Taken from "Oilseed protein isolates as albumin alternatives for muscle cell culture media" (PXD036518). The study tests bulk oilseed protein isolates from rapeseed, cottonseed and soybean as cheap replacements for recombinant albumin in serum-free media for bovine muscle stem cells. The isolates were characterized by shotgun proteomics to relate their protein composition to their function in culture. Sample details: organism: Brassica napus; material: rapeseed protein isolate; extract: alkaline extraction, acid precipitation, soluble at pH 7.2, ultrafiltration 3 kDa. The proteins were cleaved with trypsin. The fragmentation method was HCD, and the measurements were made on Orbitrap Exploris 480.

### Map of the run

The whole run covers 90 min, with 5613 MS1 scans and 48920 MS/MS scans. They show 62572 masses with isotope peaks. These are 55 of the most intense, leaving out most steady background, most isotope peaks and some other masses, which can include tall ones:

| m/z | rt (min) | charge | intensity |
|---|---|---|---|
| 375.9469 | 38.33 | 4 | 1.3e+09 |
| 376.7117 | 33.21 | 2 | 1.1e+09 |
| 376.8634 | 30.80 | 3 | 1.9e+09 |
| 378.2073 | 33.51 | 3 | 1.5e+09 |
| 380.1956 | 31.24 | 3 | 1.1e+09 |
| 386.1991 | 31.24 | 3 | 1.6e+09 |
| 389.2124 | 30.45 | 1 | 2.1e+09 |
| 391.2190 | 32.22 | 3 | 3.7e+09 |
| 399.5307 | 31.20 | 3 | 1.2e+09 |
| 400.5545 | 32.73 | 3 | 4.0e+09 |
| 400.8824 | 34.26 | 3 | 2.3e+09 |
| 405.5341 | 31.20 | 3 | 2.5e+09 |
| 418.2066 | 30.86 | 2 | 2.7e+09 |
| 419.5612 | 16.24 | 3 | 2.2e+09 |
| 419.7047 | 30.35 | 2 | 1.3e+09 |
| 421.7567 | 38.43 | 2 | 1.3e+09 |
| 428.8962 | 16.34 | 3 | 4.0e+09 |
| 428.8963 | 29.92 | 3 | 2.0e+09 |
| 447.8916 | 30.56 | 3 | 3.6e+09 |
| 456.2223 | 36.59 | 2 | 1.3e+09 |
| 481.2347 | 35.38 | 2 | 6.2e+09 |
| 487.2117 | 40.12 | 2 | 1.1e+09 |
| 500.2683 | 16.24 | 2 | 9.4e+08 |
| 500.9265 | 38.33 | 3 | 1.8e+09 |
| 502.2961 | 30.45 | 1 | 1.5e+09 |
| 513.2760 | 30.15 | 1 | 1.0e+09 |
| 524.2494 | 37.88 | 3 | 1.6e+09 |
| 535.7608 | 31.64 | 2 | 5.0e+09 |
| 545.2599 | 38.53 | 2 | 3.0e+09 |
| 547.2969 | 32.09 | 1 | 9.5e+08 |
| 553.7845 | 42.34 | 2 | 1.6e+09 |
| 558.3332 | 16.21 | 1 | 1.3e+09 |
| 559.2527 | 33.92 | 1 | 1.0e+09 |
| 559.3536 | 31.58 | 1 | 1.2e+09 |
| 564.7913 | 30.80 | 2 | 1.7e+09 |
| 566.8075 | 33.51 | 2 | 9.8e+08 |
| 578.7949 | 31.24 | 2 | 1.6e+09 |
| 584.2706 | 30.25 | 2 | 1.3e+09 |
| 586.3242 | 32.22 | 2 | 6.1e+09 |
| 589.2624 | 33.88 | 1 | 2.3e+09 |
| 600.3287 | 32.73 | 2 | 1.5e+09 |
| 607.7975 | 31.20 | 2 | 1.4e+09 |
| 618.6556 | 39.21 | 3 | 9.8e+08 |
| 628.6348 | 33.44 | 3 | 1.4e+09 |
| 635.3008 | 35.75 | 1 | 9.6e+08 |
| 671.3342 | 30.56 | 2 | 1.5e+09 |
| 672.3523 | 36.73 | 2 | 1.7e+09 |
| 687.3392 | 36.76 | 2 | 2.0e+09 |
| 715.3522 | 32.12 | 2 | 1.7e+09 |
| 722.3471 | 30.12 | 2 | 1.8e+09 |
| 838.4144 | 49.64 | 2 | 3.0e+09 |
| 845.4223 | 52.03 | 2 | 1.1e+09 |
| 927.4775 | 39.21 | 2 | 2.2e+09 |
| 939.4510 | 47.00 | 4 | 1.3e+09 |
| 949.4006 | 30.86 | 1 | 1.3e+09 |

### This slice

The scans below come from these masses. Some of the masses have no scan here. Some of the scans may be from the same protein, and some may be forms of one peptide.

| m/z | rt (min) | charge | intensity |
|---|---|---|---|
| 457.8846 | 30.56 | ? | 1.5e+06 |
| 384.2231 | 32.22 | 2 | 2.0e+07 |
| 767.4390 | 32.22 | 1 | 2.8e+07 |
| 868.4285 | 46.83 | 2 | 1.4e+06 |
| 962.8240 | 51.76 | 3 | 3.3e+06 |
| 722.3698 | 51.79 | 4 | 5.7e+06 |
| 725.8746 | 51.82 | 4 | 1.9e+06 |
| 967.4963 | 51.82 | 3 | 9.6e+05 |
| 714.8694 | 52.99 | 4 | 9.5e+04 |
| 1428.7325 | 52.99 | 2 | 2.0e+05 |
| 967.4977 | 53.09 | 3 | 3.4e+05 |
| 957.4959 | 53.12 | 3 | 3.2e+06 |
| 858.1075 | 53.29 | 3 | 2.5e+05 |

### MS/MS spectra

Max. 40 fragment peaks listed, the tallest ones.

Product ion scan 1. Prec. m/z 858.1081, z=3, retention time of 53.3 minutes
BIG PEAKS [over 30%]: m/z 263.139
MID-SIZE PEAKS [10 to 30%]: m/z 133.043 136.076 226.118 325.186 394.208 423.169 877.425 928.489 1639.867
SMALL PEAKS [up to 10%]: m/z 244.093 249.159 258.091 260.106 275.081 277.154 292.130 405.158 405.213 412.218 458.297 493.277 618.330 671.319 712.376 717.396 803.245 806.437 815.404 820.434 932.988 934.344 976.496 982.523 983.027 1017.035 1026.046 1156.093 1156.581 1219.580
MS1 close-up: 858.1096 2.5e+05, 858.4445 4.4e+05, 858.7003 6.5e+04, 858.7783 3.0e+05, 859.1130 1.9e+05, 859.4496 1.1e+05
First choice: IYQTATHLPKVC(cam)NIPQVSVC(cam)PF - 0.90
Ions assigned:
* 133.043 = immonium C(cam)
* 136.076 = immonium Y
* 226.118 = internal PQ
* 249.159 = a(2)
* 258.091 = internal C(cam)P
* 260.106 = internal VC(cam)
* 263.139 = y(2)
* 275.081 = internal C(cam)N
* 277.154 = b(2)
* 292.130 = internal YQ
* 325.186 = internal NIP
* 405.158 = y(3)-H2O
* 405.213 = b(3)
* 412.218 = internal PQVS
* 423.169 = y(3)
* 671.319 = internal PQVSVC(cam)
* 712.376 = internal PKVC(cam)NI
* 815.404 = b(7)
* 820.434 = b(14)(2+)
* 928.489 = b(8)
* 932.988 = b(16)(2+)
* 982.523 = b(17)(2+)
* 983.027 = b(17)(2+) iso1
* 1017.035 = b(18)-H2O(2+)
* 1026.046 = b(18)(2+)
* 1639.867 = b(14)

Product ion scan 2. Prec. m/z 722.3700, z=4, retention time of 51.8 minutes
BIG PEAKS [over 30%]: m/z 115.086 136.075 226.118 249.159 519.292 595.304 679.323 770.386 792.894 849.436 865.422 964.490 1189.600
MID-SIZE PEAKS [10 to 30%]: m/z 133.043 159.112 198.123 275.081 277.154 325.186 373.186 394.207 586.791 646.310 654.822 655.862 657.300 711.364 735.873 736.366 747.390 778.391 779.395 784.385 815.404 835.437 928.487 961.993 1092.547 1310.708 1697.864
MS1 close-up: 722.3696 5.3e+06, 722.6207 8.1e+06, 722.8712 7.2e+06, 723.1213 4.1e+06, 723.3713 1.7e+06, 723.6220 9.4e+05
Against scan 1, this peptide measures about 314.15 Da heavier. Recurring here: that scan's b(2), b(7) and b(8).
First choice: IYQTATHLPK(cm)VC(cam)NIPQVSVC(cam)PFQK - 0.70
Ions assigned:
* 133.043 = immonium C(cam)
* 136.075 = immonium Y
* 198.123 = internal PQ-CO
* 226.118 = internal PQ
* 249.159 = a(2)
* 275.081 = internal C(cam)N
* 277.154 = b(2)
* 325.186 = internal NIP
* 373.186 = internal PFQ
* 519.292 = y(4)
* 586.791 = y(10)-NH3(2+)
* 595.304 = y(10)(2+)
* 655.862 = b(11)(2+)
* 657.300 = internal PK(cm)VC(cam)N
* 679.323 = y(5)
* 735.873 = b(12)(2+)
* 770.386 = internal PK(cm)VC(cam)NI
* 778.391 = y(6)
* 784.385 = b(13)-NH3(2+)
* 792.894 = b(13)(2+)
* 815.404 = b(7)
* 849.436 = b(14)(2+)
* 865.422 = y(7)
* 928.487 = b(8)
* 961.993 = b(16)(2+)
* 964.490 = y(8)
* 1092.547 = y(9)
* 1189.600 = y(10)
* 1310.708 = b(11)
* 1697.864 = b(14)

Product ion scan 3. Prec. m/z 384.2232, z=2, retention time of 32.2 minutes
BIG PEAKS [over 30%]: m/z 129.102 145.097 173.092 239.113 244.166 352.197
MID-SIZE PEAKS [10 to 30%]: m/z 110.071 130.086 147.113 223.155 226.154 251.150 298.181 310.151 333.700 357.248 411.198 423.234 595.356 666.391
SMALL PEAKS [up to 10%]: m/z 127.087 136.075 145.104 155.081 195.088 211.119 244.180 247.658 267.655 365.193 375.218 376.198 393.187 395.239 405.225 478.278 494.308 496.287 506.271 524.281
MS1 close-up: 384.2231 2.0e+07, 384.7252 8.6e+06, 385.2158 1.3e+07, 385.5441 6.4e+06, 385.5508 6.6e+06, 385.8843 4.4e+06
First choice: TATHLPK - 0.99
Ions assigned:
* 110.071 = immonium H
* 129.102 = y(1)-H2O
* 130.086 = y(1)-NH3
* 145.097 = a(2)
* 147.113 = y(1)
* 155.081 = b(2)-H2O
* 173.092 = b(2)
* 211.119 = internal TH-CO
* 223.155 = internal HL-CO
* 226.154 = y(2)-H2O
* 239.113 = internal TH
* 244.166 = y(2)
* 247.658 = y(4)(2+)
* 251.150 = internal HL
* 298.181 = y(5)(2+)
* 310.151 = internal ATH
* 333.700 = y(6)(2+)
* 352.197 = internal THL
* 357.248 = y(3)
* 375.218 = parent-H2O(2+)
* 393.187 = b(4)-H2O
* 411.198 = b(4)
* 423.234 = internal ATHL
* 494.308 = y(4)
* 496.287 = a(5)
* 506.271 = b(5)-H2O
* 524.281 = b(5)
* 595.356 = y(5)
* 666.391 = y(6)

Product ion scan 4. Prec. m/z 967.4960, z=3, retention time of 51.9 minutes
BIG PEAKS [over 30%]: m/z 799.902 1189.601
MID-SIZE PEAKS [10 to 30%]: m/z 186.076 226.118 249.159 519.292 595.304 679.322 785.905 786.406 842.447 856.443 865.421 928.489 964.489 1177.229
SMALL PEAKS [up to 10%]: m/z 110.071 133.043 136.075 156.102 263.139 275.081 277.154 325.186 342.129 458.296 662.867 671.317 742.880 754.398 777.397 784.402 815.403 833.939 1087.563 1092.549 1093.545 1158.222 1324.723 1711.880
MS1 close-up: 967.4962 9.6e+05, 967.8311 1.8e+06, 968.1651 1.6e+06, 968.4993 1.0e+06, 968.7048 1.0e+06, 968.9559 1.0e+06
Against scan 1, the neutral mass is about 328.16 Da heavier. Recurring here: scan 1's b(2), b(7) and b(8).
First choice: IYQTATHLPK(lac)VC(cam)NIPQVSVC(cam)PFQK - 0.70
Ions assigned:
* 110.071 = immonium H
* 133.043 = immonium C(cam)
* 136.075 = immonium Y
* 226.118 = internal PQ
* 249.159 = a(2)
* 275.081 = internal C(cam)N
* 277.154 = b(2)
* 325.186 = internal NIP
* 519.292 = y(4)
* 595.304 = y(10)(2+)
* 662.867 = b(11)(2+)
* 671.317 = internal PK(lac)VC(cam)N
* 679.322 = y(5)
* 742.880 = b(12)(2+)
* 784.402 = internal PK(lac)VC(cam)NI
* 799.902 = b(13)(2+)
* 815.403 = b(7)
* 856.443 = b(14)(2+)
* 865.421 = y(7)
* 928.489 = b(8)
* 964.489 = y(8)
* 1092.549 = y(9)
* 1093.545 = y(9) iso1
* 1189.601 = y(10)
* 1324.723 = b(11)
* 1711.880 = b(14)

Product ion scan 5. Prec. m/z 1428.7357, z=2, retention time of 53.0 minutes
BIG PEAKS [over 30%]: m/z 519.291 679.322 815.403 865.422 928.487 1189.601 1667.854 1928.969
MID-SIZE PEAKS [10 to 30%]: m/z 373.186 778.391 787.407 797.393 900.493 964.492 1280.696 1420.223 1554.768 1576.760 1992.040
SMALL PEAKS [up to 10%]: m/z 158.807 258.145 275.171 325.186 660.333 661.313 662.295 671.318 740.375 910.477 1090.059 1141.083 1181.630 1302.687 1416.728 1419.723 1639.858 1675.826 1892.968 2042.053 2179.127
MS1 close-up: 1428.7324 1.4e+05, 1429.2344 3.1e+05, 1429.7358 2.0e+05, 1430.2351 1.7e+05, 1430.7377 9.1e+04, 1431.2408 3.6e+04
First choice: IYQTATHLPK(fo)VC(cam)NIPQVSVC(cam)PFQK - 0.90
Ions assigned:
* 258.145 = y(2)-NH3
* 275.171 = y(2)
* 325.186 = internal NIP
* 373.186 = internal PFQ
* 519.291 = y(4)
* 660.333 = b(6)-H2O
* 661.313 = b(6)-NH3
* 662.295 = y(5)-NH3
* 671.318 = internal PQVSVC(cam)
* 679.322 = y(5)
* 740.375 = internal PK(fo)VC(cam)NI
* 778.391 = y(6)
* 787.407 = a(7)
* 797.393 = b(7)-H2O
* 815.403 = b(7)
* 865.422 = y(7)
* 900.493 = a(8)
* 910.477 = b(8)-H2O
* 928.487 = b(8)
* 964.492 = y(8)
* 1090.059 = y(18)(2+)
* 1181.630 = b(10)
* 1189.601 = y(10)
* 1280.696 = b(11)
* 1302.687 = y(11)
* 1416.728 = y(12)
* 1419.723 = parent-H2O(2+)
* 1420.223 = parent-NH3(2+)
* 1554.768 = b(13)
* 1576.760 = y(13)
* 1639.858 = a(14)
* 1667.854 = b(14)
* 1675.826 = y(14)
* 1892.968 = b(16)
* 1928.969 = y(16)
* 1992.040 = b(17)
* 2042.053 = y(17)
* 2179.127 = y(18)

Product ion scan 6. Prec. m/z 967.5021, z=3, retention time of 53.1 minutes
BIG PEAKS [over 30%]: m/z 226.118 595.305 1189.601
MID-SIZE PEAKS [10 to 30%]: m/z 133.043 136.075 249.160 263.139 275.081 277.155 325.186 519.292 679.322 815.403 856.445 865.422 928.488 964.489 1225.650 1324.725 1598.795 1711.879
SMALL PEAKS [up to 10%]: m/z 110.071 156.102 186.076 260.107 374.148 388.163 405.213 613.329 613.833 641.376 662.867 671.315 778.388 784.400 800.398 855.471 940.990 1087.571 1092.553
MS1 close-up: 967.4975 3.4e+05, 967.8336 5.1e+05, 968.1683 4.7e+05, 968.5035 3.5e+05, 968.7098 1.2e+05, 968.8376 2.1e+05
Compared with scan 5, this peptide measures about 44.03 Da heavier. The peaks in common include that scan's b(7), b(8), y(4), y(5), y(6), y(7), y(8) and y(10). Moved by the same mass: that scan's b(10) to 1225.650, b(11) to 1324.725, b(13) to 1598.795, b(14) to 1711.879.
First choice: IYQTATHLPK(lac)VC(cam)NIPQVSVC(cam)PFQK - 0.75
Ions assigned:
* 110.071 = immonium H
* 133.043 = immonium C(cam)
* 136.075 = immonium Y
* 226.118 = internal PQ
* 249.160 = a(2)
* 260.107 = internal VC(cam)
* 275.081 = internal C(cam)N
* 277.155 = b(2)
* 325.186 = internal NIP
* 374.148 = internal VC(cam)N
* 388.163 = internal C(cam)NI
* 405.213 = b(3)
* 519.292 = y(4)
* 595.305 = y(10)(2+)
* 613.329 = b(10)(2+)
* 613.833 = b(10)(2+) iso1
* 662.867 = b(11)(2+)
* 671.315 = internal PK(lac)VC(cam)N
* 679.322 = y(5)
* 778.388 = y(6)
* 784.400 = internal PK(lac)VC(cam)NI
* 815.403 = b(7)
* 856.445 = b(14)(2+)
* 865.422 = y(7)
* 928.488 = b(8)
* 964.489 = y(8)
* 1092.553 = y(9)
* 1189.601 = y(10)
* 1225.650 = b(10)
* 1324.725 = b(11)
* 1598.795 = b(13)
* 1711.879 = b(14)

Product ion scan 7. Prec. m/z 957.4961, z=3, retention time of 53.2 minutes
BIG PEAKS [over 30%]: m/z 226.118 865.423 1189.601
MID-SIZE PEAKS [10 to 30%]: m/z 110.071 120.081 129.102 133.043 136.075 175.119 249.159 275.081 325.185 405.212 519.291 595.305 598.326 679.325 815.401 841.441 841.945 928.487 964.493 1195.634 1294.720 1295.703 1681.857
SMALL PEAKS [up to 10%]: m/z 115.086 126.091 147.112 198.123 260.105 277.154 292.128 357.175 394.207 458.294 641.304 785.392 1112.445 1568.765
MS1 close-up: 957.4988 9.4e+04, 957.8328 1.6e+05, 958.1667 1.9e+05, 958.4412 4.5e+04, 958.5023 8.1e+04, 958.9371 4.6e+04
Compared with scan 5, this peptide measures about 14.01 Da heavier. Recurring here: scan 5's b(7), b(8), y(4), y(5), y(7), y(8) and y(10). Shifted by that mass: scan 5's b(10) to 1195.634, b(11) to 1294.720, b(14) to 1681.857.
First choice: IYQTATHLPK(ac)VC(cam)NIPQVSVC(cam)PFQK - 0.85
Ions assigned:
* 110.071 = immonium H
* 120.081 = immonium F
* 126.091 = immonium K(ac)-NH3
* 129.102 = y(1)-H2O
* 133.043 = immonium C(cam)
* 136.075 = immonium Y
* 147.112 = y(1)
* 198.123 = internal PQ-CO
* 226.118 = internal PQ
* 249.159 = a(2)
* 260.105 = internal VC(cam)
* 275.081 = internal C(cam)N
* 277.154 = b(2)
* 292.128 = internal YQ
* 325.185 = internal NIP
* 405.212 = b(3)
* 519.291 = y(4)
* 595.305 = y(10)(2+)
* 598.326 = b(10)(2+)
* 641.304 = internal PK(ac)VC(cam)N
* 679.325 = y(5)
* 815.401 = b(7)
* 841.441 = b(14)(2+)
* 841.945 = b(14)(2+) iso1
* 865.423 = y(7)
* 928.487 = b(8)
* 964.493 = y(8)
* 1189.601 = y(10)
* 1195.634 = b(10)
* 1294.720 = b(11)
* 1681.857 = b(14)

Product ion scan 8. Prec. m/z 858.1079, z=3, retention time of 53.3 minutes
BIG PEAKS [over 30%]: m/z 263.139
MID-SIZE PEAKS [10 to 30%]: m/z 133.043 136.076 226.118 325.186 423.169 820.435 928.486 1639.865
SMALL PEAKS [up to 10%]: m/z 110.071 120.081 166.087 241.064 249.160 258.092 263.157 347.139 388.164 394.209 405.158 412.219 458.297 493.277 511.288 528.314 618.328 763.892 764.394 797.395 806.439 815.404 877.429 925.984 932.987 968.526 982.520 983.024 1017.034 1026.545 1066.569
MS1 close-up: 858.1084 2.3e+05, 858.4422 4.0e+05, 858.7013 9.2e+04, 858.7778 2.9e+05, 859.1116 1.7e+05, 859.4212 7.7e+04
The same precursor as scan 1 and at about the same time. The peaks in common include scan 1's b(7), b(8), b(14), b(14)(2+), b(16)(2+), b(17)(2+), y(2) and y(3).
First choice: IYQTATHLPKVC(cam)NIPQVSVC(cam)PF - 0.90
Ions assigned:
* 110.071 = immonium H
* 120.081 = immonium F
* 133.043 = immonium C(cam)
* 136.076 = immonium Y
* 166.087 = y(1)
* 226.118 = internal PQ
* 249.160 = a(2)
* 258.092 = internal C(cam)P
* 263.139 = y(2)
* 325.186 = internal NIP
* 347.139 = internal SVC(cam)
* 388.164 = internal C(cam)NI
* 405.158 = y(3)-H2O
* 412.219 = internal PQVS
* 423.169 = y(3)
* 511.288 = internal PQVSV
* 763.892 = b(13)(2+)
* 764.394 = b(13)(2+) iso1
* 797.395 = b(7)-H2O
* 815.404 = b(7)
* 820.435 = b(14)(2+)
* 928.486 = b(8)
* 932.987 = b(16)(2+)
* 982.520 = b(17)(2+)
* 983.024 = b(17)(2+) iso1
* 1017.034 = b(18)-H2O(2+)
* 1066.569 = b(19)-H2O(2+)
* 1639.865 = b(14)

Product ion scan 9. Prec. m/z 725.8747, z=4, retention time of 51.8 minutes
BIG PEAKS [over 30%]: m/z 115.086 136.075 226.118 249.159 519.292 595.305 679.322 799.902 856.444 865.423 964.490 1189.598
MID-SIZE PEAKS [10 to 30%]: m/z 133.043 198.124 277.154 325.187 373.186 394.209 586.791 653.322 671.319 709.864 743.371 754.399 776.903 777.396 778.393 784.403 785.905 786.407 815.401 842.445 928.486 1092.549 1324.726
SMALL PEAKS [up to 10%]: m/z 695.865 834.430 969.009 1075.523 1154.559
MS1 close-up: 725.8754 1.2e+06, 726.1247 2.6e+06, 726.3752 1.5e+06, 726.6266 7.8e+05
Relative to scan 7, this peptide measures about 30.00 Da heavier. Shared peaks include scan 7's b(7), b(8), y(4), y(5), y(7), y(8), y(10) and y(10)(2+). Moved by the same mass, divided by the ion's charge: scan 7's b(11) to 1324.726, b(14)(2+) to 856.444.
First choice: IYQTATHLPK(lac)VC(cam)NIPQVSVC(cam)PFQK - 0.60
Ions assigned:
* 133.043 = immonium C(cam)
* 136.075 = immonium Y
* 198.124 = internal PQ-CO
* 226.118 = internal PQ
* 249.159 = a(2)
* 277.154 = b(2)
* 325.187 = internal NIP
* 373.186 = internal PFQ
* 519.292 = y(4)
* 586.791 = y(10)-NH3(2+)
* 595.305 = y(10)(2+)
* 671.319 = internal PK(lac)VC(cam)N
* 679.322 = y(5)
* 778.393 = y(6)
* 784.403 = internal PK(lac)VC(cam)NI
* 799.902 = b(13)(2+)
* 815.401 = b(7)
* 856.444 = b(14)(2+)
* 865.423 = y(7)
* 928.486 = b(8)
* 964.490 = y(8)
* 969.009 = b(16)(2+)
* 1075.523 = y(9)-NH3
* 1092.549 = y(9)
* 1189.598 = y(10)
* 1324.726 = b(11)

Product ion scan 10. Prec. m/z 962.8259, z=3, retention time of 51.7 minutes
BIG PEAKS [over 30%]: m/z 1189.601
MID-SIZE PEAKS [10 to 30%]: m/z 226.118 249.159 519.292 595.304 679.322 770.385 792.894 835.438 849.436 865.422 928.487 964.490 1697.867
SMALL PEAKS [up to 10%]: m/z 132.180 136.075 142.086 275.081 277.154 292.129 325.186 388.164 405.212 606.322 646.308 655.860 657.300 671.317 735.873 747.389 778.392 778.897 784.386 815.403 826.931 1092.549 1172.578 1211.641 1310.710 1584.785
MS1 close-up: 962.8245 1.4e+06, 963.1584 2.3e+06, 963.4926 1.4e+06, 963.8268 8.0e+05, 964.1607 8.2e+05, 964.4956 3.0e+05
Against scan 7, this peptide measures about 15.99 Da heavier. The peaks in common include scan 7's b(7), b(8), y(4), y(5), y(7), y(8), y(10) and y(10)(2+). Moved by the same mass, divided by the ion's charge: that scan's b(10) to 1211.641, b(10)(2+) to 606.322, b(11) to 1310.710, b(14) to 1697.867, b(14)(2+) to 849.436.
First choice: IYQTATHLPK(cm)VC(cam)NIPQVSVC(cam)PFQK - 0.75
Ions assigned:
* 136.075 = immonium Y
* 226.118 = internal PQ
* 249.159 = a(2)
* 275.081 = internal C(cam)N
* 277.154 = b(2)
* 292.129 = internal YQ
* 325.186 = internal NIP
* 388.164 = internal C(cam)NI
* 405.212 = b(3)
* 519.292 = y(4)
* 595.304 = y(10)(2+)
* 606.322 = b(10)(2+)
* 655.860 = b(11)(2+)
* 657.300 = internal PK(cm)VC(cam)N
* 671.317 = internal PQVSVC(cam)
* 679.322 = y(5)
* 735.873 = b(12)(2+)
* 770.385 = internal PK(cm)VC(cam)NI
* 778.392 = y(6)
* 784.386 = b(13)-NH3(2+)
* 792.894 = b(13)(2+)
* 815.403 = b(7)
* 849.436 = b(14)(2+)
* 865.422 = y(7)
* 928.487 = b(8)
* 964.490 = y(8)
* 1092.549 = y(9)
* 1172.578 = y(10)-NH3
* 1189.601 = y(10)
* 1211.641 = b(10)
* 1310.710 = b(11)
* 1584.785 = b(13)
* 1697.867 = b(14)

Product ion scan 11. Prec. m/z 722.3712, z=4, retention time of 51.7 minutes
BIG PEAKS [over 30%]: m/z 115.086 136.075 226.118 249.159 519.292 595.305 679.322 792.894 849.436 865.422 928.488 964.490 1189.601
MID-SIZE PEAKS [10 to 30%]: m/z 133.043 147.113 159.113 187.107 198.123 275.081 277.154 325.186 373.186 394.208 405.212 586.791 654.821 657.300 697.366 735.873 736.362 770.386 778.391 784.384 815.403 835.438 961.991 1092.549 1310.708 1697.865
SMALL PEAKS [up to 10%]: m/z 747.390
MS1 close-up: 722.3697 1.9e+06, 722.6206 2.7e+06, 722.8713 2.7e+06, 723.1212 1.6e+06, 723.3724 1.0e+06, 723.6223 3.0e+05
Compared with scan 7, this peptide measures about 15.99 Da heavier. Shared peaks include scan 7's b(8), y(1), y(4), y(5), y(7), y(8), y(10) and y(10)(2+). Shifted by that mass, divided by the ion's charge: that scan's b(11) to 1310.708, b(14) to 1697.865, b(14)(2+) to 849.436.
First choice: IYQTATHLPK(cm)VC(cam)NIPQVSVC(cam)PFQK - 0.70
Ions assigned:
* 133.043 = immonium C(cam)
* 136.075 = immonium Y
* 147.113 = y(1)
* 159.113 = internal VS-CO
* 187.107 = internal VS
* 198.123 = internal PQ-CO
* 226.118 = internal PQ
* 249.159 = a(2)
* 275.081 = internal C(cam)N
* 277.154 = b(2)
* 325.186 = internal NIP
* 373.186 = internal PFQ
* 405.212 = b(3)
* 519.292 = y(4)
* 586.791 = y(10)-NH3(2+)
* 595.305 = y(10)(2+)
* 657.300 = internal PK(cm)VC(cam)N
* 679.322 = y(5)
* 735.873 = b(12)(2+)
* 770.386 = internal PK(cm)VC(cam)NI
* 778.391 = y(6)
* 784.384 = b(13)-NH3(2+)
* 792.894 = b(13)(2+)
* 815.403 = b(7)
* 849.436 = b(14)(2+)
* 865.422 = y(7)
* 928.488 = b(8)
* 961.991 = b(16)(2+)
* 964.490 = y(8)
* 1092.549 = y(9)
* 1189.601 = y(10)
* 1310.708 = b(11)
* 1697.865 = b(14)

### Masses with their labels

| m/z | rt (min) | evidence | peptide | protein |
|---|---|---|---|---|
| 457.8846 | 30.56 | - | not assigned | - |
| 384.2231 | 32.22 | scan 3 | TATHLPK | NAP1 (or a close relative) |
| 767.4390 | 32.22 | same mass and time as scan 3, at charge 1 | TATHLPK | NAP1 (or a close relative) |
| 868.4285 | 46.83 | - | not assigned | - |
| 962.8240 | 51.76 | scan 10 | IYQTATHLPK(cm)VC(cam)NIPQVSVC(cam)PFQK (uncertain) | NAP1 (or a close relative), if the peptide is right |
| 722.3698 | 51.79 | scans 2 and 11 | IYQTATHLPK(cm)VC(cam)NIPQVSVC(cam)PFQK (uncertain) | NAP1 (or a close relative), if the peptide is right |
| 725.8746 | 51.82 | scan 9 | IYQTATHLPK(lac)VC(cam)NIPQVSVC(cam)PFQK (uncertain) | NAP1 (or a close relative), if the peptide is right |
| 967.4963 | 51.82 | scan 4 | IYQTATHLPK(lac)VC(cam)NIPQVSVC(cam)PFQK (uncertain) | NAP1 (or a close relative), if the peptide is right |
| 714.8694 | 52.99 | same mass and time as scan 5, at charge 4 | IYQTATHLPK(fo)VC(cam)NIPQVSVC(cam)PFQK | NAP1 (or a close relative) |
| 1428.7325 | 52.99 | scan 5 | IYQTATHLPK(fo)VC(cam)NIPQVSVC(cam)PFQK | NAP1 (or a close relative) |
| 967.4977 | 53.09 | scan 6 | IYQTATHLPK(lac)VC(cam)NIPQVSVC(cam)PFQK (uncertain) | NAP1 (or a close relative), if the peptide is right |
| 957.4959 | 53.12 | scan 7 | IYQTATHLPK(ac)VC(cam)NIPQVSVC(cam)PFQK | NAP1 (or a close relative) |
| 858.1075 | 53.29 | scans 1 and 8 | IYQTATHLPKVC(cam)NIPQVSVC(cam)PF | NAP1 (or a close relative) |

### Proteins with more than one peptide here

- Scans 1, 3, 5, 7 and 8: 3 peptides of Napin (NAP1, P17333). These scans cover residues 150-173 of its 180 residues. Each could also come from a close relative. Scans 2, 4, 6, 9, 10 and 11 may belong here too.